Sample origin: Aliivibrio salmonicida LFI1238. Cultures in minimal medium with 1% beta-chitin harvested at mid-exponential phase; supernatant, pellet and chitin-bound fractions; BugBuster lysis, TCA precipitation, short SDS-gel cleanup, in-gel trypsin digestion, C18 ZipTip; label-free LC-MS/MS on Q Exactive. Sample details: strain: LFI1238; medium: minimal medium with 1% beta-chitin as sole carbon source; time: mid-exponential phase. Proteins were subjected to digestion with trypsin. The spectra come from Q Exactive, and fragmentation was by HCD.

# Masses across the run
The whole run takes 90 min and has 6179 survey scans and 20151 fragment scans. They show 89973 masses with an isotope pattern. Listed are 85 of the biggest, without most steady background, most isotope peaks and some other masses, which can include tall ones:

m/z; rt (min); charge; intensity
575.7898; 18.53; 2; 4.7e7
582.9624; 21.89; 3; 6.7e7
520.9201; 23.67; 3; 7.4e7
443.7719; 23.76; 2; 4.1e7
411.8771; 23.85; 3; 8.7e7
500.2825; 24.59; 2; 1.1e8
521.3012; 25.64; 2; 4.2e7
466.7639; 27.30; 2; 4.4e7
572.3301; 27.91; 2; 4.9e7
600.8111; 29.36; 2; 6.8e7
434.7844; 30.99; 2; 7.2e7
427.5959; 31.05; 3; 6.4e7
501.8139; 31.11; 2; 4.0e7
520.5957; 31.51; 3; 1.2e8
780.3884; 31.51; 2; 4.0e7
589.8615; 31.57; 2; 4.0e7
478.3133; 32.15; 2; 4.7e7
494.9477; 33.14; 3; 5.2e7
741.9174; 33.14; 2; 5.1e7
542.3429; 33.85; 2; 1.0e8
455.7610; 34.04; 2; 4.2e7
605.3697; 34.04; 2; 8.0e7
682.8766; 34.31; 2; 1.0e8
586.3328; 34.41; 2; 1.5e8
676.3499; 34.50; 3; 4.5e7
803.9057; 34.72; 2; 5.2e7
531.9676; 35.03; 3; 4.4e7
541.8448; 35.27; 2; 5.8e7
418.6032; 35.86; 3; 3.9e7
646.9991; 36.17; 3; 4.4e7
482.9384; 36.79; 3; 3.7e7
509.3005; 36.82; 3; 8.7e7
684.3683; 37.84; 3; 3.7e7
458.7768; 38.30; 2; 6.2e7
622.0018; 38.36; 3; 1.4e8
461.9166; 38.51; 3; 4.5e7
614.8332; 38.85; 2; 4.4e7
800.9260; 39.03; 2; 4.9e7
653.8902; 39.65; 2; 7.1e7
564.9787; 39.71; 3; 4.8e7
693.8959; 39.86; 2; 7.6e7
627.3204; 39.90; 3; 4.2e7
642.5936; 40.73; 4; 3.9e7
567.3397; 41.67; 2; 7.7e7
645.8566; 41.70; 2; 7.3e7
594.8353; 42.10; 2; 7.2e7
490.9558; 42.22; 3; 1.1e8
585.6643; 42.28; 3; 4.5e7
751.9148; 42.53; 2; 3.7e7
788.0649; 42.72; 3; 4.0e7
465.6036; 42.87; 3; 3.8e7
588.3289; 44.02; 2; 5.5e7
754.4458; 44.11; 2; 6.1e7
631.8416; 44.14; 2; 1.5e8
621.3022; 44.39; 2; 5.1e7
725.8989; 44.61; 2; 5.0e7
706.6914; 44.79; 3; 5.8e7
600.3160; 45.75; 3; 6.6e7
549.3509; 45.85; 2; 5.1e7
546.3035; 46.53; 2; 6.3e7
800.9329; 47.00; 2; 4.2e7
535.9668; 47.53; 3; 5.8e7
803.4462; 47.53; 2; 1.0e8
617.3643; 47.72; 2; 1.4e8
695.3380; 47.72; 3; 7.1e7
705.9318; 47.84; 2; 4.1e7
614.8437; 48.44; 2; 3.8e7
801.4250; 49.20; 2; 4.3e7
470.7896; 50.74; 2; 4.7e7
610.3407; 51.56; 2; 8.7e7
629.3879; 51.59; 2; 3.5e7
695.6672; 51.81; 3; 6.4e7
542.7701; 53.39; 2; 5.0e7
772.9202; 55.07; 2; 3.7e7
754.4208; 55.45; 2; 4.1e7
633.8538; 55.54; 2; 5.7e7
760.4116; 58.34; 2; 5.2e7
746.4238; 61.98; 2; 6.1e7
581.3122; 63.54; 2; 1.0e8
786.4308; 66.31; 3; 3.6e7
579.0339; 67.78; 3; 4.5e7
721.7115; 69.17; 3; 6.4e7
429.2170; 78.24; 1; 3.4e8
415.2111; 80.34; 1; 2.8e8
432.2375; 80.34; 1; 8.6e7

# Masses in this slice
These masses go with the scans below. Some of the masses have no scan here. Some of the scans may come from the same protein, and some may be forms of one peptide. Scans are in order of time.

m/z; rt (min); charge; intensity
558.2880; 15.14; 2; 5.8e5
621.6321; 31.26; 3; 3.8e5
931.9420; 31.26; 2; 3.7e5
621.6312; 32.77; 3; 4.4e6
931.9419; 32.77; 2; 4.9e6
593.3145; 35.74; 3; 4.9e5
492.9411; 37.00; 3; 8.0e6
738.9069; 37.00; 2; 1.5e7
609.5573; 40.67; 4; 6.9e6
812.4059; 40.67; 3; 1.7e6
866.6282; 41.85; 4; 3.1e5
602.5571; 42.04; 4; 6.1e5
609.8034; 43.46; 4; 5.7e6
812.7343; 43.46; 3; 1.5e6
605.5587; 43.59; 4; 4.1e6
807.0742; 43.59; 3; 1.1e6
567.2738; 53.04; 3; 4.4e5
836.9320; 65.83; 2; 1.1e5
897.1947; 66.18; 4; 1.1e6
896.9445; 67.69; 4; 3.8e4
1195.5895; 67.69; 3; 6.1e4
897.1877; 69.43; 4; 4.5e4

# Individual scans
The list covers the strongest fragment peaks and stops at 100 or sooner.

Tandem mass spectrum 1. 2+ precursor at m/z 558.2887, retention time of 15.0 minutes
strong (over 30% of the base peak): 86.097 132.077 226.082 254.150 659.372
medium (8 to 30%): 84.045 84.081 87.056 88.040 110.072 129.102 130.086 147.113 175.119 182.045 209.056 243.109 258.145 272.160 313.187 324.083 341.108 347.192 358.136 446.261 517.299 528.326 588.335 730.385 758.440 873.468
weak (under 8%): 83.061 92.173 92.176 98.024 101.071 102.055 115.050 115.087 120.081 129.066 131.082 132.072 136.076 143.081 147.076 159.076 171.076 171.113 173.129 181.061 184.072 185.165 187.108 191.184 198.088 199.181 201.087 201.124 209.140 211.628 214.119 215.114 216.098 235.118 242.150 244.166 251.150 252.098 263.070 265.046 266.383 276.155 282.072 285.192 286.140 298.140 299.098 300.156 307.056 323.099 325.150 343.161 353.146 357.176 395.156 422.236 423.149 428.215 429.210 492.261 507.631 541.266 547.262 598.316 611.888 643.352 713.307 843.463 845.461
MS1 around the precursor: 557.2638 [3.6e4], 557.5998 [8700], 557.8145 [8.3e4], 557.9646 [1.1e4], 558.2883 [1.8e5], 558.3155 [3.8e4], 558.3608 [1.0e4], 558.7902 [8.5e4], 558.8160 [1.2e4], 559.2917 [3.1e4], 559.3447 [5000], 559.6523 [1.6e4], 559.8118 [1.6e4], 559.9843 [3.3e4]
Sequence: NQDVAAAVAEK
Estimated confidence: 99%
Source protein: Small ribosomal subunit protein uS2 (rpsB, B6EK57)
Fragment matches:
| m/z | ion |
|---|---|
| 147.113 | y1 +K |
| 276.155 | y2 +E |
| 347.192 | y3 +A |
| 446.261 | y4 +V |
| 517.299 | y5 +A |
| 588.335 | y6 +A |
| 659.372 | y7 +A |
| 758.440 | y8 +V |
| 873.468 | y9 +D |
| 243.109 | b2 +NQ |
| 358.136 | b3 +D |
| 129.102 | y1-H2O |
| 130.086 | y1-NH3 |
| 258.145 | y2-H2O |
| 492.261 | y10-H2O^2 |
| 226.082 | b2-NH3 |
| 341.108 | b3-NH3 |
| 87.056 | a1 |
| 215.114 | a2 |
| 214.119 | int AAA |
| 242.150 | int VAA |
| 286.140 | int DVA |
| 300.156 | int VAE |
| 313.187 | int VAAA |
| 343.161 | int QDV |
| 357.176 | int DVAA |
| 84.045 | imm(E-H2O) |
| 84.081 | imm(K-NH3) |
| 88.040 | imm(D) |
| 101.071 | imm(Q) |
| 102.055 | imm(E) |

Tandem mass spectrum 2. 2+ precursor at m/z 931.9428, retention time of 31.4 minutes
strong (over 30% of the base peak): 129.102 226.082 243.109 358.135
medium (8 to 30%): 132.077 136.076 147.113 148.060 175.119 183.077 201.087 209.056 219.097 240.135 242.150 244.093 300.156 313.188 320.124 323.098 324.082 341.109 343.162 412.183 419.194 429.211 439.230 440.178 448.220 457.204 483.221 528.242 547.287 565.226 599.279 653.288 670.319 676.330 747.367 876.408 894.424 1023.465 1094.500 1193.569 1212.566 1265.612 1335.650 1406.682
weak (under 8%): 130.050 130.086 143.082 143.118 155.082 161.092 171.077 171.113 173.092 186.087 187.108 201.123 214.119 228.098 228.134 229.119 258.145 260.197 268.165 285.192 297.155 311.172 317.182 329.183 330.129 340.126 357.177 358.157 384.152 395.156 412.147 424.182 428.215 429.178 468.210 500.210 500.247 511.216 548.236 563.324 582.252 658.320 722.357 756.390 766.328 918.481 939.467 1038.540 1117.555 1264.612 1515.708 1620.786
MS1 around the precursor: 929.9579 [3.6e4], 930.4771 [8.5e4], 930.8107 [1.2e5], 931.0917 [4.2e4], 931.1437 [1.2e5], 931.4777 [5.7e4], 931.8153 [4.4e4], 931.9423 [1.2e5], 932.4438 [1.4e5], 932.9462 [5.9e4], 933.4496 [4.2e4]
Against scan 1, this peptide measures about 747.31 Da heavier. Shared peaks include that scan's b2 and b3. Shifted by that mass: that scan's y1 to 894.424 (y8 here), y2 to 1023.465 (y9 here), y3 to 1094.500 (y10 here), y4 to 1193.569 (y11 here), y5 to 1264.612 (y12 here).
Sequence: NQDVAAAVAEKDGFVEAE
Estimated confidence: 99%
Source protein: Small ribosomal subunit protein uS2 (rpsB, B6EK57)
Fragment matches:
| m/z | ion |
|---|---|
| 148.060 | y1 +E |
| 219.097 | y2 +A |
| 766.328 | y7 |
| 894.424 | y8 +K |
| 1023.465 | y9 +E |
| 1094.500 | y10 +A |
| 1193.569 | y11 +V |
| 1264.612 | y12 +A |
| 1335.650 | y13 +A |
| 1406.682 | y14 +A |
| 1620.786 | y16 +DV |
| 243.109 | b2 +NQ |
| 358.135 | b3 +D |
| 457.204 | b4 +V |
| 528.242 | b5 +A |
| 599.279 | b6 +A |
| 670.319 | b7 +A |
| 130.050 | y1-H2O |
| 201.087 | y2-H2O |
| 330.129 | y3-H2O |
| 876.408 | y8-H2O |
| 226.082 | b2-NH3 |
| 340.126 | b3-H2O |
| 341.109 | b3-NH3 |
| 440.178 | b4-NH3 |
| 511.216 | b5-NH3 |
| 582.252 | b6-NH3 |
| 653.288 | b7-NH3 |
| 429.211 | a4 |
| 500.247 | a5 |
| 143.082 | int AA |
| 143.118 | int VA-CO |
| 171.113 | int VA |
| 201.123 | int VE-CO |
| 214.119 | int AAA |
| 229.119 | int VE |
| 240.135 | int EK-H2O |
| 242.150 | int VAA |
| 244.093 | int QD |
| 258.145 | int EK |
| 300.156 | int VAE |
| 311.172 | int AEK-H2O |
| 313.188 | int VAAA |
| 320.124 | int DGF |
| 329.183 | int AEK |
| 343.162 | int QDV |
| 357.177 | int DVAA |
| 419.194 | int DGFV |
| 448.220 | int KDGF |
| 1265.612 | y12 isotope |

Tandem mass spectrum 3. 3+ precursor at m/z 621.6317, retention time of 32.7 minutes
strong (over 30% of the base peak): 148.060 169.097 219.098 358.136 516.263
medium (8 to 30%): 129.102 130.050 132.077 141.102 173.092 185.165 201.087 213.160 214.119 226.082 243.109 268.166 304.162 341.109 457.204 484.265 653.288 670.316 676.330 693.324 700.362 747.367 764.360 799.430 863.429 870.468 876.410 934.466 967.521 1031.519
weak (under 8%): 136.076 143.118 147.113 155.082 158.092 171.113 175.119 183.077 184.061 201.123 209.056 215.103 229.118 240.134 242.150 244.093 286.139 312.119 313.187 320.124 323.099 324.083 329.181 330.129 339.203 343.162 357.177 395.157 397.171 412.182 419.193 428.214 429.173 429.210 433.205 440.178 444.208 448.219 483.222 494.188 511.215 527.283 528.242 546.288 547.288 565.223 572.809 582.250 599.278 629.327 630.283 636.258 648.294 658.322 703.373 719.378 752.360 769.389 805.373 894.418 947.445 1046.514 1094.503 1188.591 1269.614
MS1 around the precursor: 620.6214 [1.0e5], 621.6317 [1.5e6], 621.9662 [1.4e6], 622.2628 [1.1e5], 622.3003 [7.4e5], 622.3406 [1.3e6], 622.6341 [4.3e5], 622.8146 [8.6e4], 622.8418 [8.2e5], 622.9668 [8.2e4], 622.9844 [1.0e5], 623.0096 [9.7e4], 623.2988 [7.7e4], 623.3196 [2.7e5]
Same neutral mass as scan 2, at another charge. The peaks in common include scan 2's b4, b5, b6, b7, y1, y2, y8 and y10.
Sequence: NQDVAAAVAEKDGFVEAE
Estimated confidence: 99%
Source protein: Small ribosomal subunit protein uS2 (rpsB, B6EK57)
Fragment matches:
| m/z | ion |
|---|---|
| 148.060 | y1 +E |
| 219.098 | y2 +A |
| 894.418 | y8 |
| 1094.503 | y10 +AE |
| 243.109 | b2 +NQ |
| 358.136 | b3 +D |
| 457.204 | b4 +V |
| 528.242 | b5 +A |
| 599.278 | b6 +A |
| 670.316 | b7 +A |
| 769.389 | b8 +V |
| 1269.614 | b13 |
| 130.050 | y1-H2O |
| 201.087 | y2-H2O |
| 330.129 | y3-H2O |
| 876.410 | y8-H2O |
| 226.082 | b2-NH3 |
| 341.109 | b3-NH3 |
| 440.178 | b4-NH3 |
| 511.215 | b5-NH3 |
| 582.250 | b6-NH3 |
| 653.288 | b7-NH3 |
| 752.360 | b8-NH3 |
| 429.210 | a4 |
| 214.119 | int AAA |
| 242.150 | int VAA |
| 286.139 | int DVA |
| 313.187 | int VAAA |
| 320.124 | int DGF |
| 329.181 | int AEK |
| 343.162 | int QDV |
| 357.177 | int DVAA |
| 419.193 | int DGFV |
| 444.208 | int AEKD |
| 448.219 | int KDGF |
Apparently also in the isolation window: VLPAVAM(+15.99)LEER (2+), giving y1 175.119, b2 213.160, y2 304.162, y3 433.205, y4 546.288, y5 693.324, y6 764.360, y7 863.429, y8 934.466, y9 1031.519

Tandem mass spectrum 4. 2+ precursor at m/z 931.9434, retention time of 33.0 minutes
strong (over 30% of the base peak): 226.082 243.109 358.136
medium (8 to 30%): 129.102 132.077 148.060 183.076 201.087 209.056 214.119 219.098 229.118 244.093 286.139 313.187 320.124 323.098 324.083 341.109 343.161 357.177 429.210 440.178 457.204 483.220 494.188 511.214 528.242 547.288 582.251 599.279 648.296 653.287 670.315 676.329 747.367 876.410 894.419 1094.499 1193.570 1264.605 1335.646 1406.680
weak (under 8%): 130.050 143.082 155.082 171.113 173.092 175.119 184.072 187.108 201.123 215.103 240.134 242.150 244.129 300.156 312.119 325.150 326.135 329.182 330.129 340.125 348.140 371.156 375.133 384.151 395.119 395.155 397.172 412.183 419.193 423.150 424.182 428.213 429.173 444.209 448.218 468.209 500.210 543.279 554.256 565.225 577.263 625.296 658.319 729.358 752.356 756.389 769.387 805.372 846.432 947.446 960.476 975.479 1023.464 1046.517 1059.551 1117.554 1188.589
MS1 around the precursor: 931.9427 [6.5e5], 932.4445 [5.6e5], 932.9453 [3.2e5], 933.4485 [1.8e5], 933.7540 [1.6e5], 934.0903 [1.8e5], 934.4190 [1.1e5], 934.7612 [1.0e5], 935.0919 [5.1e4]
Same neutral mass as scan 3, at another charge and at about the same time. Shared peaks include scan 3's b5, b6, b7, b8, y1, y2, y8 and y10.
Sequence: NQDVAAAVAEKDGFVEAE
Estimated confidence: 99%
Source protein: Small ribosomal subunit protein uS2 (rpsB, B6EK57)
Fragment matches:
| m/z | ion |
|---|---|
| 148.060 | y1 +E |
| 219.098 | y2 +A |
| 348.140 | y3 +E |
| 894.419 | y8 |
| 1023.464 | y9 +E |
| 1094.499 | y10 +A |
| 1193.570 | y11 +V |
| 1264.605 | y12 +A |
| 1335.646 | y13 +A |
| 1406.680 | y14 +A |
| 243.109 | b2 +NQ |
| 358.136 | b3 +D |
| 457.204 | b4 +V |
| 528.242 | b5 +A |
| 599.279 | b6 +A |
| 670.315 | b7 +A |
| 769.387 | b8 +V |
| 130.050 | y1-H2O |
| 201.087 | y2-H2O |
| 330.129 | y3-H2O |
| 876.410 | y8-H2O |
| 226.082 | b2-NH3 |
| 340.125 | b3-H2O |
| 341.109 | b3-NH3 |
| 440.178 | b4-NH3 |
| 511.214 | b5-NH3 |
| 582.251 | b6-NH3 |
| 653.287 | b7-NH3 |
| 752.356 | b8-NH3 |
| 429.210 | a4 |
| 143.082 | int AA |
| 171.113 | int VA |
| 187.108 | int DV-CO |
| 201.123 | int VE-CO |
| 214.119 | int AAA |
| 215.103 | int DV |
| 229.118 | int VE |
| 242.150 | int VAA |
| 244.093 | int QD |
| 244.129 | int KD |
| 286.139 | int DVA |
| 300.156 | int VAE |
| 313.187 | int VAAA |
| 320.124 | int DGF |
| 329.182 | int AEK |
| 343.161 | int QDV |
| 357.177 | int DVAA |
| 419.193 | int DGFV |
| 444.209 | int AEKD |
| 448.218 | int KDGF |

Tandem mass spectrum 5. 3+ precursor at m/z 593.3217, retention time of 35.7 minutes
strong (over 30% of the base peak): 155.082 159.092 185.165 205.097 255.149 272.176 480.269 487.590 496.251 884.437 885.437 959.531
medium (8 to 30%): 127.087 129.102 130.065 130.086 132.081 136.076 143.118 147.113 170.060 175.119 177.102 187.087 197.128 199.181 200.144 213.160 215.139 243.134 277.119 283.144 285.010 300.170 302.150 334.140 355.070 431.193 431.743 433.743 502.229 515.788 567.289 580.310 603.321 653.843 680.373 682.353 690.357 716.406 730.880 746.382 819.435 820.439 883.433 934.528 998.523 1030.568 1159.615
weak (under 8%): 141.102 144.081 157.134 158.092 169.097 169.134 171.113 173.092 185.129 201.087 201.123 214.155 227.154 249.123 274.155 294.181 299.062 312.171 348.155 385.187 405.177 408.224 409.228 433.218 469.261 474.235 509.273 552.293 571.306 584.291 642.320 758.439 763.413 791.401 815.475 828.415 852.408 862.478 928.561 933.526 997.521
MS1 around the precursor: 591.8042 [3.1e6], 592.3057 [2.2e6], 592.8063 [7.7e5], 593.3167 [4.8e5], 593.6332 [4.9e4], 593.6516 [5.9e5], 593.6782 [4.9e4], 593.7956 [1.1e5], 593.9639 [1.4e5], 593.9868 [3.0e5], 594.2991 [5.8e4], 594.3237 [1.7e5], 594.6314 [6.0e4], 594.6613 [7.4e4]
Sequence: unassigned

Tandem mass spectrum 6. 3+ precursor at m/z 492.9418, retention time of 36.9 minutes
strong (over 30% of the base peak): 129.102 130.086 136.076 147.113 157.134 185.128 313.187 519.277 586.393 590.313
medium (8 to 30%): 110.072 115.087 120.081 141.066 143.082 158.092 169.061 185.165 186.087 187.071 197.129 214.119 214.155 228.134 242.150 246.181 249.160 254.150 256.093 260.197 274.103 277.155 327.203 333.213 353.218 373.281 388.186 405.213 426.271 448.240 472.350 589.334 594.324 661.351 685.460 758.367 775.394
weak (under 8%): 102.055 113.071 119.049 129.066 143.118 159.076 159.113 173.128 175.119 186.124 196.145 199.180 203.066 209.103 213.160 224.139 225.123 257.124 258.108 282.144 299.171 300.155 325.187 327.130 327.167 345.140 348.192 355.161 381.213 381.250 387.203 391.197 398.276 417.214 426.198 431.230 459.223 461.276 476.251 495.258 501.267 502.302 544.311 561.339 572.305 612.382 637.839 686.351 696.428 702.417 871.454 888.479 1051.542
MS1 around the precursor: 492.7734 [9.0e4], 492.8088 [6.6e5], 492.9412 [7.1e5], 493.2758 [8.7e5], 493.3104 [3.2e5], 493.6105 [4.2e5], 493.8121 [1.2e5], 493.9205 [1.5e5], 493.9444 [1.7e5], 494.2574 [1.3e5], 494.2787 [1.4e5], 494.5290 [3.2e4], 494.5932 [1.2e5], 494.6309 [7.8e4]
Sequence: AIQLYLNAAADSVK
Estimated confidence: 99%
Source protein: Small ribosomal subunit protein uS2 (rpsB, B6EK57)
Fragment matches:
| m/z | ion |
|---|---|
| 147.113 | y1 +K |
| 246.181 | y2 +V |
| 333.213 | y3 +S |
| 448.240 | y4 +D |
| 519.277 | y5 +A |
| 590.313 | y6 +A |
| 661.351 | y7 +A |
| 775.394 | y8 +N |
| 888.479 | y9 +L |
| 1051.542 | y10 +Y |
| 185.128 | b2 +AI |
| 313.187 | b3 +Q |
| 426.271 | b4 +L |
| 589.334 | b5 +Y |
| 702.417 | b6 +L |
| 129.102 | y1-H2O |
| 130.086 | y1-NH3 |
| 501.267 | y5-H2O |
| 758.367 | y8-NH3 |
| 871.454 | y9-NH3 |
| 637.839 | y12-H2O^2 |
| 572.305 | b5-NH3 |
| 157.134 | a2 |
| 398.276 | a4 |
| 561.339 | a5 |
| 115.087 | int AA-CO |
| 143.082 | int AA |
| 158.092 | int NA-CO |
| 159.076 | int AD-CO |
| 186.087 | int NA |
| 187.071 | int AD |
| 203.066 | int DS |
| 214.119 | int AAA |
| 214.155 | int IQ-CO |
| 228.134 | int LN |
| 242.150 | int IQ |
| 249.160 | int LY-CO |
| 256.093 | int ADS-H2O |
| 257.124 | int NAA |
| 258.108 | int AAD |
| 274.103 | int ADS |
| 277.155 | int LY |
| 299.171 | int LNA |
| 345.140 | int AADS |
| 391.197 | int YLN |
| 405.213 | int QLY |
| 136.076 | imm(Y) |

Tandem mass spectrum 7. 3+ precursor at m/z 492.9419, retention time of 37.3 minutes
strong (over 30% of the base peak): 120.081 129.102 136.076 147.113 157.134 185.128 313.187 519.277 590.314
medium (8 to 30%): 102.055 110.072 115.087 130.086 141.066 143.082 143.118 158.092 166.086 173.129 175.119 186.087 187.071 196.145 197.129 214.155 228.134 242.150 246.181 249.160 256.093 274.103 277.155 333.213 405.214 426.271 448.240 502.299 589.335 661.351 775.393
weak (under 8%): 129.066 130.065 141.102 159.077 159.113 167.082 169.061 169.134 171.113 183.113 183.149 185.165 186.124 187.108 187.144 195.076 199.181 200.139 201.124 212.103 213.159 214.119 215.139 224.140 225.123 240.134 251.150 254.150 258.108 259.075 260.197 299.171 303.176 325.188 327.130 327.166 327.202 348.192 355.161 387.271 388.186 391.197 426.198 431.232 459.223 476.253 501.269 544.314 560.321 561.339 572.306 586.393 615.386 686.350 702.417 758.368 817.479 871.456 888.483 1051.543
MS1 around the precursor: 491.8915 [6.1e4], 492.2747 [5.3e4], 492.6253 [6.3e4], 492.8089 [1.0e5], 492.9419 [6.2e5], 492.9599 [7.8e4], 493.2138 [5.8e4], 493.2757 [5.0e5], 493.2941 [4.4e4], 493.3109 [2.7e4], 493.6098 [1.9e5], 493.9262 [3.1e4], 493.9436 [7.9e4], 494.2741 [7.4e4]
Same precursor as scan 6 and at about the same time. Recurring here: scan 6's y3, y4, y5, y6, y7, y8, y9 and y10.
Sequence: AIQLYLNAAADSVK
Estimated confidence: 99%
Source protein: Small ribosomal subunit protein uS2 (rpsB, B6EK57)
Fragment matches:
| m/z | ion |
|---|---|
| 147.113 | y1 +K |
| 246.181 | y2 +V |
| 333.213 | y3 +S |
| 448.240 | y4 +D |
| 519.277 | y5 +A |
| 590.314 | y6 +A |
| 661.351 | y7 +A |
| 775.393 | y8 +N |
| 888.483 | y9 +L |
| 1051.543 | y10 +Y |
| 185.128 | b2 +AI |
| 313.187 | b3 +Q |
| 426.271 | b4 +L |
| 589.335 | b5 +Y |
| 702.417 | b6 +L |
| 129.102 | y1-H2O |
| 130.086 | y1-NH3 |
| 501.269 | y5-H2O |
| 758.368 | y8-NH3 |
| 871.456 | y9-NH3 |
| 572.306 | b5-NH3 |
| 157.134 | a2 |
| 561.339 | a5 |
| 115.087 | int AA-CO |
| 143.082 | int AA |
| 158.092 | int NA-CO |
| 159.077 | int AD-CO |
| 159.113 | int SV-CO |
| 186.087 | int NA |
| 187.071 | int AD |
| 187.108 | int SV |
| 200.139 | int LN-CO |
| 214.119 | int AAA |
| 214.155 | int IQ-CO |
| 228.134 | int LN |
| 242.150 | int IQ |
| 249.160 | int LY-CO |
| 256.093 | int ADS-H2O |
| 258.108 | int AAD |
| 274.103 | int ADS |
| 277.155 | int LY |
| 299.171 | int LNA |
| 391.197 | int YLN |
| 405.214 | int QLY |
| 136.076 | imm(Y) |

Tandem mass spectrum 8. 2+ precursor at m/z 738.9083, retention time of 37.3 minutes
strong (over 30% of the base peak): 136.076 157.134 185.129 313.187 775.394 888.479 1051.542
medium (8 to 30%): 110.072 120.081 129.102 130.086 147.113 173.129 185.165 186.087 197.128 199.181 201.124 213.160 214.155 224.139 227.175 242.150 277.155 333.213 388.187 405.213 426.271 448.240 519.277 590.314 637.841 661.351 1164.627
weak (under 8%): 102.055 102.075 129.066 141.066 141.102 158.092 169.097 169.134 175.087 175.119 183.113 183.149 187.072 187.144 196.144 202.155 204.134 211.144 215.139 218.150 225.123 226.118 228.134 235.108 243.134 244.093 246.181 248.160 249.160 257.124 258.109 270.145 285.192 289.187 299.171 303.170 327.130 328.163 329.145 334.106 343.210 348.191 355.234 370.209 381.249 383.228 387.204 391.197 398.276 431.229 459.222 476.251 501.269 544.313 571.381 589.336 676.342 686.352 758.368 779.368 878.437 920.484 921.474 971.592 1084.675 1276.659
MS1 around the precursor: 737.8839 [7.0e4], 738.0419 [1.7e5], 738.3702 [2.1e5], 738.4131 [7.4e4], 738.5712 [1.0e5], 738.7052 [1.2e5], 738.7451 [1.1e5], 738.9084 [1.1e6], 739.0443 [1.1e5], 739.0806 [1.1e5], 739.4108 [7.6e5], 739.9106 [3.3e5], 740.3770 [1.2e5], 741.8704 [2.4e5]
Same neutral mass as scan 6, at another charge and at about the same time. Shared peaks include that scan's y3, y4, y5, y6, y7, y8, y9 and y10.
Sequence: AIQLYLNAAADSVK
Estimated confidence: 99%
Source protein: Small ribosomal subunit protein uS2 (rpsB, B6EK57)
Fragment matches:
| m/z | ion |
|---|---|
| 147.113 | y1 +K |
| 246.181 | y2 +V |
| 333.213 | y3 +S |
| 448.240 | y4 +D |
| 519.277 | y5 +A |
| 590.314 | y6 +A |
| 661.351 | y7 +A |
| 775.394 | y8 +N |
| 888.479 | y9 +L |
| 1051.542 | y10 +Y |
| 1164.627 | y11 +L |
| 185.129 | b2 +AI |
| 313.187 | b3 +Q |
| 426.271 | b4 +L |
| 589.336 | b5 +Y |
| 129.102 | y1-H2O |
| 130.086 | y1-NH3 |
| 501.269 | y5-H2O |
| 758.368 | y8-NH3 |
| 637.841 | y12-H2O^2 |
| 157.134 | a2 |
| 285.192 | a3 |
| 398.276 | a4 |
| 158.092 | int NA-CO |
| 186.087 | int NA |
| 187.072 | int AD |
| 214.155 | int IQ-CO |
| 228.134 | int LN |
| 242.150 | int IQ |
| 249.160 | int LY-CO |
| 257.124 | int NAA |
| 258.109 | int AAD |
| 277.155 | int LY |
| 299.171 | int LNA |
| 328.163 | int NAAA |
| 329.145 | int AAAD |
| 355.234 | int IQL |
| 370.209 | int LNAA |
| 391.197 | int YLN |
| 405.213 | int QLY |
| 136.076 | imm(Y) |

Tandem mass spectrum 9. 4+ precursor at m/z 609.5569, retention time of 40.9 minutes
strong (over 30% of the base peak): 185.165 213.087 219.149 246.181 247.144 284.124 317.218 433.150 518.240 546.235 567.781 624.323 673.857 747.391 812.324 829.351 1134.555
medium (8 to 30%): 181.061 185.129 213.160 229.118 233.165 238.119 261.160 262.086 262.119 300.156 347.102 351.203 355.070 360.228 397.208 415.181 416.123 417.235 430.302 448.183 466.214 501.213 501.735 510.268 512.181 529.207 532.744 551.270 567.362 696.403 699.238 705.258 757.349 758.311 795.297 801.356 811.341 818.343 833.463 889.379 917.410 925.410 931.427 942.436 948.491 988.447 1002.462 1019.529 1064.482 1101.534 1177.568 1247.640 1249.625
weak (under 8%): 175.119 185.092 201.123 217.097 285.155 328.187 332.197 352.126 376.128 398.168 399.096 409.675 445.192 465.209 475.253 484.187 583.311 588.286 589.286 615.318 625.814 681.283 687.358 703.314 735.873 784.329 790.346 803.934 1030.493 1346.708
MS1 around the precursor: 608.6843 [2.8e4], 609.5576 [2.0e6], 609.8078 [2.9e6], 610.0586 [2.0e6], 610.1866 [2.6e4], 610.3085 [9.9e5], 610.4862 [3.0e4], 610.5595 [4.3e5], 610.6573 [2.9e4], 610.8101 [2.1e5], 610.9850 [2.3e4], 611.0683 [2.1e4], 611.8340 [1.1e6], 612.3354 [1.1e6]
Sequence: NM(+15.99)NGLPDALFVIDADHEHIAVK
Estimated confidence: 99%
Source protein: Small ribosomal subunit protein uS2 (rpsB, B6EK57)
Fragment matches:
| m/z | ion |
|---|---|
| 246.181 | y2 +VK |
| 317.218 | y3 +A |
| 430.302 | y4 +I |
| 567.362 | y5 +H |
| 696.403 | y6 +E |
| 833.463 | y7 +H |
| 417.235 | y7^2 |
| 948.491 | y8 +D |
| 1019.529 | y9 +A |
| 510.268 | y9^2 |
| 1134.555 | y10 +D |
| 567.781 | y10^2 |
| 1247.640 | y11 +I |
| 624.323 | y11^2 |
| 1346.708 | y12 +V |
| 673.857 | y12^2 |
| 747.391 | y13^2 +F |
| 803.934 | y14^2 +L |
| 262.086 | b2 +NM(+15.99) |
| 376.128 | b3 +N |
| 433.150 | b4 +G |
| 546.235 | b5 +L |
| 758.311 | b7 +PD |
| 829.351 | b8 +A |
| 942.436 | b9 +L |
| 615.318 | y11-H2O^2 |
| 416.123 | b4-NH3 |
| 529.207 | b5-NH3 |
| 811.341 | b8-H2O |
| 812.324 | b8-NH3 |
| 925.410 | b9-NH3 |
| 518.240 | a5 |
| 801.356 | a8 |
| 185.092 | int PD-CO |
| 185.129 | int AL |
| 185.165 | int VI-CO |
| 201.123 | int ID-CO |
| 213.087 | int PD |
| 213.160 | int VI |
| 219.149 | int FV-CO |
| 229.118 | int ID |
| 233.165 | int LF-CO |
| 247.144 | int FV |
| 261.160 | int LF |
| 284.124 | int PDA |
| 285.155 | int NGL |
| 300.156 | int DAL |
| 328.187 | int VID |
| 332.197 | int ALF |
| 360.228 | int LFV |
| 397.208 | int LPDA |
| 415.181 | int IDAD |
| 475.253 | int FVID |

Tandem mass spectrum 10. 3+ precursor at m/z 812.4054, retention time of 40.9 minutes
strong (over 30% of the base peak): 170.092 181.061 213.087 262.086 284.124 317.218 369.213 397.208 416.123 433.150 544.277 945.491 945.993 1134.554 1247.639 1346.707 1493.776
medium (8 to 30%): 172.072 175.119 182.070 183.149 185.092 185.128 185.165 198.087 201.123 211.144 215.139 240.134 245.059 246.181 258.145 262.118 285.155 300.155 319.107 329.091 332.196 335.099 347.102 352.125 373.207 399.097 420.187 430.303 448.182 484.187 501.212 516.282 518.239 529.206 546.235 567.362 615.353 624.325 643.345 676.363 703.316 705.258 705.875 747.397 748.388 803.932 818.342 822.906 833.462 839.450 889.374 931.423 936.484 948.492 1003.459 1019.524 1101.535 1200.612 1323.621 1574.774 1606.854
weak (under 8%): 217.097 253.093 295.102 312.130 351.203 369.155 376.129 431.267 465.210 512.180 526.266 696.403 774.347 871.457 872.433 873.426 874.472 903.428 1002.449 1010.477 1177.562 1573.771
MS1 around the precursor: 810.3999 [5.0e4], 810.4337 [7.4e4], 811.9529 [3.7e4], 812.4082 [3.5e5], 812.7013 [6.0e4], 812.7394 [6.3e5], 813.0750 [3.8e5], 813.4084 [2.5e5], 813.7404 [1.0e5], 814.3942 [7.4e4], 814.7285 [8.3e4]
The same neutral mass as scan 9, at another charge and at about the same time. Shared peaks include that scan's y8, y9, y10, y11, y11^2, y12, y13^2 and y14^2.
Sequence: NM(+15.99)NGLPDALFVIDADHEHIAVK
Estimated confidence: 99%
Source protein: Small ribosomal subunit protein uS2 (rpsB, B6EK57)
Fragment matches:
| m/z | ion |
|---|---|
| 246.181 | y2 +VK |
| 317.218 | y3 +A |
| 430.303 | y4 +I |
| 567.362 | y5 +H |
| 696.403 | y6 +E |
| 833.462 | y7 +H |
| 948.492 | y8 +D |
| 1019.524 | y9 +A |
| 1134.554 | y10 +D |
| 1247.639 | y11 +I |
| 624.325 | y11^2 |
| 1346.707 | y12 +V |
| 1493.776 | y13 +F |
| 747.397 | y13^2 |
| 1606.854 | y14 +L |
| 803.932 | y14^2 |
| 839.450 | y15^2 +A |
| 945.491 | y17^2 +PD |
| 262.086 | b2 +NM(+15.99) |
| 376.129 | b3 +N |
| 433.150 | b4 +G |
| 546.235 | b5 +L |
| 1003.459 | b18^2 |
| 936.484 | y17-H2O^2 |
| 198.087 | b2-CH4SO |
| 245.059 | b2-NH3 |
| 312.130 | b3-CH4SO |
| 416.123 | b4-NH3 |
| 529.206 | b5-NH3 |
| 518.239 | a5 |
| 284.124 | int PDA |
| 285.155 | int NGL |
| 300.155 | int DAL |
| 319.107 | int M(+15.99)NG |
| 332.196 | int ALF |
| 397.208 | int LPDA |
| 431.267 | int ALFV |
| 544.277 | int PDALF |
| 643.345 | int PDALFV |
| 945.993 | y17^2 isotope |

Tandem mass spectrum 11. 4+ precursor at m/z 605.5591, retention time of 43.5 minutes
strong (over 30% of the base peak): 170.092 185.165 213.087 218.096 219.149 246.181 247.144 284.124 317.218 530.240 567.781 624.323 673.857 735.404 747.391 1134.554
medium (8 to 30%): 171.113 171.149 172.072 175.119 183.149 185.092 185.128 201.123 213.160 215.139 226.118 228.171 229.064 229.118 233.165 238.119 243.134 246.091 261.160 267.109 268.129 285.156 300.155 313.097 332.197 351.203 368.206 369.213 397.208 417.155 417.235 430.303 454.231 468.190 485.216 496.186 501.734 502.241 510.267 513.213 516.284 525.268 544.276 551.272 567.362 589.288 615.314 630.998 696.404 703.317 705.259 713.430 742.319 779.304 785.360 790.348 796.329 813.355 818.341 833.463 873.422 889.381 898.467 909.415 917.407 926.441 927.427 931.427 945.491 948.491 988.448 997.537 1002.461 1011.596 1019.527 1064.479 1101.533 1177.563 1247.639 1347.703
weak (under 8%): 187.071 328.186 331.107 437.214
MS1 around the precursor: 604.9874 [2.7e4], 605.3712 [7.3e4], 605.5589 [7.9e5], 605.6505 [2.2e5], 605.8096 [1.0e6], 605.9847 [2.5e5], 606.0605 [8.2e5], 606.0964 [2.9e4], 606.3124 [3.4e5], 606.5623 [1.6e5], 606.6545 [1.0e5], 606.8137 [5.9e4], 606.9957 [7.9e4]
Relative to scan 10, this peptide measures about 15.99 Da lighter. The peaks in common include scan 10's y7, y8, y9, y10, y11, y11^2, y13^2 and y17^2. Shifted by that mass: scan 10's b2 to 246.091, b4 to 417.155, b5 to 530.240.
Sequence: NMNGLPDALFVIDADHEHIAVK
Estimated confidence: 99%
Source protein: Small ribosomal subunit protein uS2 (rpsB, B6EK57)
Fragment matches:
| m/z | ion |
|---|---|
| 246.181 | y2 +VK |
| 317.218 | y3 +A |
| 430.303 | y4 +I |
| 567.362 | y5 +H |
| 696.404 | y6 +E |
| 833.463 | y7 +H |
| 417.235 | y7^2 |
| 948.491 | y8 +D |
| 1019.527 | y9 +A |
| 510.267 | y9^2 |
| 1134.554 | y10 +D |
| 567.781 | y10^2 |
| 1247.639 | y11 +I |
| 624.323 | y11^2 |
| 673.857 | y12^2 +V |
| 747.391 | y13^2 +F |
| 945.491 | y17^2 |
| 246.091 | b2 +NM |
| 417.155 | b4 +NG |
| 530.240 | b5 +L |
| 742.319 | b7 +PD |
| 813.355 | b8 +A |
| 926.441 | b9 +L |
| 228.171 | y2-H2O |
| 615.314 | y11-H2O^2 |
| 229.064 | b2-NH3 |
| 513.213 | b5-NH3 |
| 796.329 | b8-NH3 |
| 909.415 | b9-NH3 |
| 218.096 | a2 |
| 502.241 | a5 |
| 785.360 | a8 |
| 171.113 | int GL |
| 172.072 | int NG |
| 185.092 | int PD-CO |
| 185.128 | int AL |
| 185.165 | int VI-CO |
| 187.071 | int DA |
| 201.123 | int ID-CO |
| 213.087 | int PD |
| 213.160 | int VI |
| 219.149 | int FV-CO |
| 229.118 | int ID |
| 233.165 | int LF-CO |
| 247.144 | int FV |
| 261.160 | int LF |
| 267.109 | int HE |
| 284.124 | int PDA |
| 285.156 | int NGL |
| 300.155 | int DAL |
| 328.186 | int VID |
| 332.197 | int ALF |
| 397.208 | int LPDA |
| 544.276 | int PDALF |

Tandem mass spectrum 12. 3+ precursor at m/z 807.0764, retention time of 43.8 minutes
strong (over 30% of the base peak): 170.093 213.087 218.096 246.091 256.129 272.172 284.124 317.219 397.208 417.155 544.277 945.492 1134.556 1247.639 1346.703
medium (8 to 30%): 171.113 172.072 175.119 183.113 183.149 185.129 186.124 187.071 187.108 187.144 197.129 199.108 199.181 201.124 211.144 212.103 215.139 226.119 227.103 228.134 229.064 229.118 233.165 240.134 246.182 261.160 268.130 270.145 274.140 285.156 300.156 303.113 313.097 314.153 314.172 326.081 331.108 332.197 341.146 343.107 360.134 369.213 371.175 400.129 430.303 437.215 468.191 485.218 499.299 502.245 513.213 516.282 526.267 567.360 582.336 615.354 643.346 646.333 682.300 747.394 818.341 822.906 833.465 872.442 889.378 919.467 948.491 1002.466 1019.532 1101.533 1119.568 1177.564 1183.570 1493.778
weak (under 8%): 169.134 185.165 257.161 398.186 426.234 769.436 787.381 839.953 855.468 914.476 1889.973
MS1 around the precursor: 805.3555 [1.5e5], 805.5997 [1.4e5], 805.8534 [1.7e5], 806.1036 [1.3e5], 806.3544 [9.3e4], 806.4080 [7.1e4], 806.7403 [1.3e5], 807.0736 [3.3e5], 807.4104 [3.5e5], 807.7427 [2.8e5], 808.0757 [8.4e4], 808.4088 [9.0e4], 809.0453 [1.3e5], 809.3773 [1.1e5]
Same neutral mass as scan 11, at another charge and at about the same time. Recurring here: that scan's y5, y7, y8, y9, y10, y11, y13^2 and y17^2.
Sequence: NMNGLPDALFVIDADHEHIAVK
Estimated confidence: 99%
Source protein: Small ribosomal subunit protein uS2 (rpsB, B6EK57)
Fragment matches:
| m/z | ion |
|---|---|
| 246.182 | y2 +VK |
| 317.219 | y3 +A |
| 430.303 | y4 +I |
| 567.360 | y5 +H |
| 833.465 | y7 +HE |
| 948.491 | y8 +D |
| 1019.532 | y9 +A |
| 1134.556 | y10 +D |
| 1247.639 | y11 +I |
| 1346.703 | y12 +V |
| 1493.778 | y13 +F |
| 747.394 | y13^2 |
| 1889.973 | y17 |
| 945.492 | y17^2 |
| 246.091 | b2 +NM |
| 360.134 | b3 +N |
| 417.155 | b4 +G |
| 229.064 | b2-NH3 |
| 343.107 | b3-NH3 |
| 400.129 | b4-NH3 |
| 513.213 | b5-NH3 |
| 218.096 | a2 |
| 284.124 | int PDA |
| 285.156 | int NGL |
| 300.156 | int DAL |
| 303.113 | int MNG |
| 332.197 | int ALF |
| 397.208 | int LPDA |
| 544.277 | int PDALF |
| 643.346 | int PDALFV |

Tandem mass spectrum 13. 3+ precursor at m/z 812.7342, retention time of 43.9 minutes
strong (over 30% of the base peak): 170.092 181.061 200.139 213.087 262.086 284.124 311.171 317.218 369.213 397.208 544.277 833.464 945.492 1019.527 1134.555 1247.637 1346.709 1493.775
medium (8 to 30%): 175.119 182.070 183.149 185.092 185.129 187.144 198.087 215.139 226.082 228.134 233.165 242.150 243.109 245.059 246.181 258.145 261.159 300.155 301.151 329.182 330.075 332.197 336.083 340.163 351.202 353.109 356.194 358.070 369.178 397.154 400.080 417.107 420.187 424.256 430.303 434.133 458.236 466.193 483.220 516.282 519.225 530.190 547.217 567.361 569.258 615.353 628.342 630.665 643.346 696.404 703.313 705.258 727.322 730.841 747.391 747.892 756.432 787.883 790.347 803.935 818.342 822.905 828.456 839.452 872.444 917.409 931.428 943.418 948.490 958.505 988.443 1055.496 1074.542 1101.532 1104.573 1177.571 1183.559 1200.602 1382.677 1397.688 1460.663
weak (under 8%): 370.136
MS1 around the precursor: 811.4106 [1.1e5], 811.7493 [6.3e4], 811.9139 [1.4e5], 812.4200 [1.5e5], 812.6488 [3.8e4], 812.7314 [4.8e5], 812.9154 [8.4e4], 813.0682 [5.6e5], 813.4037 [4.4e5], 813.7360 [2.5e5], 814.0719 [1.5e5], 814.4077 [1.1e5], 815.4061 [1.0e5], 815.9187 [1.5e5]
Relative to scan 9, the neutral mass is about 0.98 Da heavier. The peaks in common include that scan's y7, y8, y9, y10, y11, y12, y13^2 and y14^2. Shifted by that mass: that scan's b4 to 434.133, b5 to 547.217, b9 to 943.418.
Sequence: NM(+15.99)N(+0.98)GLPDALFVIDADHEHIAVK
Estimated confidence: 95%
Source protein: Small ribosomal subunit protein uS2 (rpsB, B6EK57)
Fragment matches:
| m/z | ion |
|---|---|
| 246.181 | y2 +VK |
| 317.218 | y3 +A |
| 430.303 | y4 +I |
| 567.361 | y5 +H |
| 696.404 | y6 +E |
| 833.464 | y7 +H |
| 948.490 | y8 +D |
| 1019.527 | y9 +A |
| 1134.555 | y10 +D |
| 1247.637 | y11 +I |
| 1346.709 | y12 +V |
| 1493.775 | y13 +F |
| 747.391 | y13^2 |
| 803.935 | y14^2 +L |
| 839.452 | y15^2 +A |
| 945.492 | y17^2 +PD |
| 262.086 | b2 +NM(+15.99) |
| 434.133 | b4 +N(+0.98)G |
| 547.217 | b5 +L |
| 943.418 | b9 |
| 198.087 | b2-CH4SO |
| 245.059 | b2-NH3 |
| 370.136 | b4-CH4SO |
| 417.107 | b4-NH3 |
| 483.220 | b5-CH4SO |
| 530.190 | b5-NH3 |
| 519.225 | a5 |
| 284.124 | int PDA |
| 300.155 | int DAL |
| 332.197 | int ALF |
| 397.208 | int LPDA |
| 544.277 | int PDALF |
| 643.346 | int PDALFV |
| 747.892 | y13^2 isotope |

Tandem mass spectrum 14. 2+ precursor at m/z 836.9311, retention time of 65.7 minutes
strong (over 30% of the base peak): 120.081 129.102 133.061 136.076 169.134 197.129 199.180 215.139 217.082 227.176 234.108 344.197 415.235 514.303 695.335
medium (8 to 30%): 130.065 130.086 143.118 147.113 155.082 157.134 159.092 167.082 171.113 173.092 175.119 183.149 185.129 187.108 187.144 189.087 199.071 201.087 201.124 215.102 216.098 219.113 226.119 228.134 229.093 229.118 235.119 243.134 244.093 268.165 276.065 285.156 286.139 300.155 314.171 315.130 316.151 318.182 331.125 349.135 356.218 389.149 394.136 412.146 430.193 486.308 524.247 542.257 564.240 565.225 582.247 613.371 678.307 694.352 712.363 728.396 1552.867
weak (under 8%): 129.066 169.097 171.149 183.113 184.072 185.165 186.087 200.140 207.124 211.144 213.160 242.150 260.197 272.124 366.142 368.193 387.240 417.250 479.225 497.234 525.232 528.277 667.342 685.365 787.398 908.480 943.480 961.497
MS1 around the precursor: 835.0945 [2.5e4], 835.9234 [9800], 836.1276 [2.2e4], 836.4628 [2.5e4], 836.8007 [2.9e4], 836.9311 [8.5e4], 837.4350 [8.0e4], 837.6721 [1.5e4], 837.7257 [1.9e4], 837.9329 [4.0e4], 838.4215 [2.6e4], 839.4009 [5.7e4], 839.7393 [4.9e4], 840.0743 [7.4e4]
Sequence: EANNLGIPVFAVVDTN
Estimated confidence: 99%
Source protein: Small ribosomal subunit protein uS2 (rpsB, B6EK57)
Fragment matches:
| m/z | ion |
|---|---|
| 133.061 | y1 +N |
| 234.108 | y2 +T |
| 349.135 | y3 +D |
| 961.497 | y9 |
| 201.087 | b2 +EA |
| 315.130 | b3 +N |
| 542.257 | b5 +NL |
| 712.363 | b7 +GI |
| 908.480 | b9 +PV |
| 216.098 | y2-H2O |
| 217.082 | y2-NH3 |
| 331.125 | y3-H2O |
| 430.193 | y4-H2O |
| 943.480 | y9-H2O |
| 412.146 | b4-NH3 |
| 524.247 | b5-H2O |
| 525.232 | b5-NH3 |
| 582.247 | b6-NH3 |
| 694.352 | b7-H2O |
| 695.335 | b7-NH3 |
| 173.092 | a2 |
| 268.165 | int GIP |
| 285.156 | int NLG |
| 314.171 | int VVD |
| 316.151 | int VDT |
| 318.182 | int VFA |
| 344.197 | int PVF |
| 415.235 | int PVFA |
| 417.250 | int VFAV |
| 514.303 | int PVFAV |
| 613.371 | int PVFAVV |
| 120.081 | imm(F) |

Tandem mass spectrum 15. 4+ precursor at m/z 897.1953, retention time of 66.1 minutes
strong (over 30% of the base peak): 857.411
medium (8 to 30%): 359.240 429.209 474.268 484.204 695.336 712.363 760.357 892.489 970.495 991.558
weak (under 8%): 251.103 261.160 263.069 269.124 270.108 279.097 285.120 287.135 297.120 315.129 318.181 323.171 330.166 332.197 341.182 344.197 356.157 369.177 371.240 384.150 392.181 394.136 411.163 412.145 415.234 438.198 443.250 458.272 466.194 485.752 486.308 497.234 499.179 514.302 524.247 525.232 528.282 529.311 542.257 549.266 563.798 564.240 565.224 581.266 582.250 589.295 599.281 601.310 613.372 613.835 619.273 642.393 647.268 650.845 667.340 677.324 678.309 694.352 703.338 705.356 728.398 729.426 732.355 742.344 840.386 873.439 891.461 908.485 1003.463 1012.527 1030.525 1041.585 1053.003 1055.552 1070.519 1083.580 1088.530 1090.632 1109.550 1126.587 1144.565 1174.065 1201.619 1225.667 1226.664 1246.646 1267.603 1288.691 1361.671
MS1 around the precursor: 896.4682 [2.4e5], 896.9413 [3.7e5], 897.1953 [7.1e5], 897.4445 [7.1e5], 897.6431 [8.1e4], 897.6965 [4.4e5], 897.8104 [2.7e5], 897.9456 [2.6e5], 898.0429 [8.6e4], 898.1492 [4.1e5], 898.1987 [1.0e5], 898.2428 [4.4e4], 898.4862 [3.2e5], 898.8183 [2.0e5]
Sequence: EANNLGIPVFAVVDTNSNPDGVDYIIPGNDDAIR with an M+1 precursor
Estimated confidence: 95%
Source protein: Small ribosomal subunit protein uS2 (rpsB, B6EK57)
Fragment matches:
| m/z | ion |
|---|---|
| 359.240 | y3 +AIR |
| 474.268 | y4 +D |
| 589.295 | y5 +D |
| 703.338 | y6 +N |
| 760.357 | y7 +G |
| 857.411 | y8 +P |
| 429.209 | y8^2 |
| 970.495 | y9 +I |
| 485.752 | y9^2 |
| 1083.580 | y10 +I |
| 1246.646 | y11 +Y |
| 1361.671 | y12 +D |
| 315.129 | b3 +EAN |
| 542.257 | b5 +NL |
| 599.281 | b6 +G |
| 712.363 | b7 +I |
| 908.485 | b9 +PV |
| 1055.552 | b10 +F |
| 1126.587 | b11 +A |
| 1225.667 | b12 +V |
| 742.344 | y7-H2O |
| 840.386 | y8-NH3 |
| 297.120 | b3-H2O |
| 411.163 | b4-H2O |
| 412.145 | b4-NH3 |
| 524.247 | b5-H2O |
| 525.232 | b5-NH3 |
| 581.266 | b6-H2O |
| 582.250 | b6-NH3 |
| 694.352 | b7-H2O |
| 695.336 | b7-NH3 |
| 891.461 | b9-NH3 |
| 287.135 | a3 |
| 251.103 | int DY-CO |
| 269.124 | int PGN |
| 270.108 | int PDG |
| 279.097 | int DY |
| 318.181 | int VFA |
| 344.197 | int PVF |
| 369.177 | int PDGV |
| 384.150 | int NPDG |
| 392.181 | int DYI |
| 415.234 | int PVFA |
| 484.204 | int PDGVD |
| 499.179 | int PGNDD |
| 514.302 | int PVFAV |
| 613.372 | int PVFAVV |
| 647.268 | int PDGVDY |
| 1226.664 | b12 isotope |

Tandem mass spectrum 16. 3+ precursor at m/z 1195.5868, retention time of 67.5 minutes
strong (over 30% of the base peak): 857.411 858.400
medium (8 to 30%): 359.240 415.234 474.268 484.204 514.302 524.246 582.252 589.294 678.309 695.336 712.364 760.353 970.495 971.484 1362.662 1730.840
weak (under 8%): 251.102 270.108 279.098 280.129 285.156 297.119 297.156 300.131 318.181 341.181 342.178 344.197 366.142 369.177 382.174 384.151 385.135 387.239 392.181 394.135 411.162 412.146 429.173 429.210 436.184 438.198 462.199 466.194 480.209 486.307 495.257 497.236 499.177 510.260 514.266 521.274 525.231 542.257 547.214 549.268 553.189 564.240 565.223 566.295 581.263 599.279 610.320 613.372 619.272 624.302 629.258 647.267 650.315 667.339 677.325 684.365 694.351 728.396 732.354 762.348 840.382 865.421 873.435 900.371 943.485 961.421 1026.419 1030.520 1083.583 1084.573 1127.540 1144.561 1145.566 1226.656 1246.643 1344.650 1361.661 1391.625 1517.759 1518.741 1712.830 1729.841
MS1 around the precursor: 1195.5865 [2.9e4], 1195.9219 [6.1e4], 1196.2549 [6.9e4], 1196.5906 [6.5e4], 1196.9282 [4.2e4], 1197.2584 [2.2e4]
Sequence: EANNLGIPVFAVVDTNSNPDGVDYIIPGNDDAIR
Estimated confidence: 90%
Source protein: Small ribosomal subunit protein uS2 (rpsB, B6EK57)
Fragment matches:
| m/z | ion |
|---|---|
| 359.240 | y3 +AIR |
| 474.268 | y4 +D |
| 589.294 | y5 +D |
| 760.353 | y7 +GN |
| 857.411 | y8 +P |
| 429.210 | y8^2 |
| 970.495 | y9 +I |
| 1083.583 | y10 +I |
| 1246.643 | y11 +Y |
| 1361.661 | y12 +D |
| 1517.759 | y14 +GV |
| 1729.841 | y16 +PD |
| 865.421 | y16^2 |
| 429.173 | b4 |
| 542.257 | b5 +L |
| 599.279 | b6 +G |
| 712.364 | b7 +I |
| 840.382 | y8-NH3 |
| 1344.650 | y12-NH3 |
| 297.119 | b3-H2O |
| 411.162 | b4-H2O |
| 412.146 | b4-NH3 |
| 524.246 | b5-H2O |
| 525.231 | b5-NH3 |
| 581.263 | b6-H2O |
| 582.252 | b6-NH3 |
| 694.351 | b7-H2O |
| 695.336 | b7-NH3 |
| 514.266 | a5 |
| 684.365 | a7 |
| 251.102 | int DY-CO |
| 270.108 | int PDG |
| 279.098 | int DY |
| 285.156 | int NLG |
| 300.131 | int ANN |
| 318.181 | int VFA |
| 342.178 | int NNL |
| 344.197 | int PVF |
| 369.177 | int PDGV |
| 384.151 | int NPDG |
| 392.181 | int DYI |
| 415.234 | int PVFA |
| 484.204 | int PDGVD |
| 499.177 | int PGNDD |
| 514.302 | int PVFAV |
| 613.372 | int PVFAVV |
| 647.267 | int PDGVDY |
| 1730.840 | y16 isotope |

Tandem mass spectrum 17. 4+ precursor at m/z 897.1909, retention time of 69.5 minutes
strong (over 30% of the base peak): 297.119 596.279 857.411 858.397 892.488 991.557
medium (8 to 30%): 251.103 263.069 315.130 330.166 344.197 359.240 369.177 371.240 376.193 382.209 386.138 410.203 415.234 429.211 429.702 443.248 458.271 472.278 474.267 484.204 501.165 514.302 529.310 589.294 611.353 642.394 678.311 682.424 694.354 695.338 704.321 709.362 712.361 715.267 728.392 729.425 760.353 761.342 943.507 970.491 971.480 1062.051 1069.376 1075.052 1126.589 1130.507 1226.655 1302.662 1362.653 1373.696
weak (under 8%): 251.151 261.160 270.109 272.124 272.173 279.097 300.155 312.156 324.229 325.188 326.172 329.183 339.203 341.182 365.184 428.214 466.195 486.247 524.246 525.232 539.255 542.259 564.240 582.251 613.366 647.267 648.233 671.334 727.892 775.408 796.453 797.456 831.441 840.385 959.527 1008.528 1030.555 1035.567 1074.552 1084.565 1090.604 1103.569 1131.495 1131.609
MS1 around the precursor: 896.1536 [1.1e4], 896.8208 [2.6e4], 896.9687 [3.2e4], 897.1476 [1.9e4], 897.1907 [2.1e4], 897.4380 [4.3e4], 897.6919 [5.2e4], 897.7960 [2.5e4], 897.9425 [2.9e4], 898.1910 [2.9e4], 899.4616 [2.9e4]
Compared with scan 16, this peptide measures about 1.00 Da heavier. Recurring here: that scan's b5, b7, y3, y4 and y5. Shifted by that mass, divided by the ion's charge: that scan's y7 to 761.342, y8 to 858.397, y8^2 to 429.702, y9 to 971.480, y10 to 1084.565.
Sequence: EANNLGIPVFAVVDTNSNPDGVDYIIPGN(+0.98)DDAIR
Estimated confidence: 85%
Source protein: Small ribosomal subunit protein uS2 (rpsB, B6EK57)
Fragment matches:
| m/z | ion |
|---|---|
| 359.240 | y3 +AIR |
| 474.267 | y4 +D |
| 589.294 | y5 +D |
| 704.321 | y6 +N(+0.98) |
| 761.342 | y7 +G |
| 858.397 | y8 +P |
| 429.702 | y8^2 |
| 971.480 | y9 +I |
| 486.247 | y9^2 |
| 1084.565 | y10 +I |
| 1362.653 | y12 +DY |
| 315.130 | b3 +EAN |
| 542.259 | b5 +NL |
| 712.361 | b7 +GI |
| 1126.589 | b11 |
| 840.385 | y8-H2O |
| 297.119 | b3-H2O |
| 524.246 | b5-H2O |
| 525.232 | b5-NH3 |
| 582.251 | b6-NH3 |
| 694.354 | b7-H2O |
| 695.338 | b7-NH3 |
| 270.109 | int PDG |
| 272.124 | int DGV |
| 300.155 | int DAI |
| 324.229 | int IIP |
| 344.197 | int PVF |
| 369.177 | int PDGV |
| 415.234 | int PVFA |
| 484.204 | int PDGVD |
| 514.302 | int PVFAV |
| 647.267 | int PDGVDY |

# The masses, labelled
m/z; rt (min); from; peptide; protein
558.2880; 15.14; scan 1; NQDVAAAVAEK; rpsB
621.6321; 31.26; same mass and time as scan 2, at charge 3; NQDVAAAVAEKDGFVEAE; rpsB
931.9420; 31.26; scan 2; NQDVAAAVAEKDGFVEAE; rpsB
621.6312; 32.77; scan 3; NQDVAAAVAEKDGFVEAE; rpsB
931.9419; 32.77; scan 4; NQDVAAAVAEKDGFVEAE; rpsB
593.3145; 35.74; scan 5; unknown; -
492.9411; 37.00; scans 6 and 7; AIQLYLNAAADSVK; rpsB
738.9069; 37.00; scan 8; AIQLYLNAAADSVK; rpsB
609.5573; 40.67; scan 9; NM(+15.99)NGLPDALFVIDADHEHIAVK; rpsB
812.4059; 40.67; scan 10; NM(+15.99)NGLPDALFVIDADHEHIAVK; rpsB
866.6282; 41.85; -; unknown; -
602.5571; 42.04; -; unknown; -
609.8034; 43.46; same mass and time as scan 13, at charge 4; NM(+15.99)N(+0.98)GLPDALFVIDADHEHIAVK; rpsB
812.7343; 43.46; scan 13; NM(+15.99)N(+0.98)GLPDALFVIDADHEHIAVK; rpsB
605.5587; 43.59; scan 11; NMNGLPDALFVIDADHEHIAVK; rpsB
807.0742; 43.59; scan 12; NMNGLPDALFVIDADHEHIAVK; rpsB
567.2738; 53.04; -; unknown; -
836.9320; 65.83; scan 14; EANNLGIPVFAVVDTN; rpsB
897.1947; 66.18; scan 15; EANNLGIPVFAVVDTNSNPDGVDYIIPGNDDAIR with an M+1 precursor; rpsB
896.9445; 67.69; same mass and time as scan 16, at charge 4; EANNLGIPVFAVVDTNSNPDGVDYIIPGNDDAIR; rpsB
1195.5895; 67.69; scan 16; EANNLGIPVFAVVDTNSNPDGVDYIIPGNDDAIR; rpsB
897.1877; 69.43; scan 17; EANNLGIPVFAVVDTNSNPDGVDYIIPGN(+0.98)DDAIR; rpsB

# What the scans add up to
- Scans 1, 2, 3, 4, 6, 7, 8, 9, 10, 11, 12, 13, 14, 15, 16 and 17: 6 peptides of Small ribosomal subunit protein uS2 (rpsB, B6EK57). These scans cover residues 153-222 and 226-243 of its 243 residues.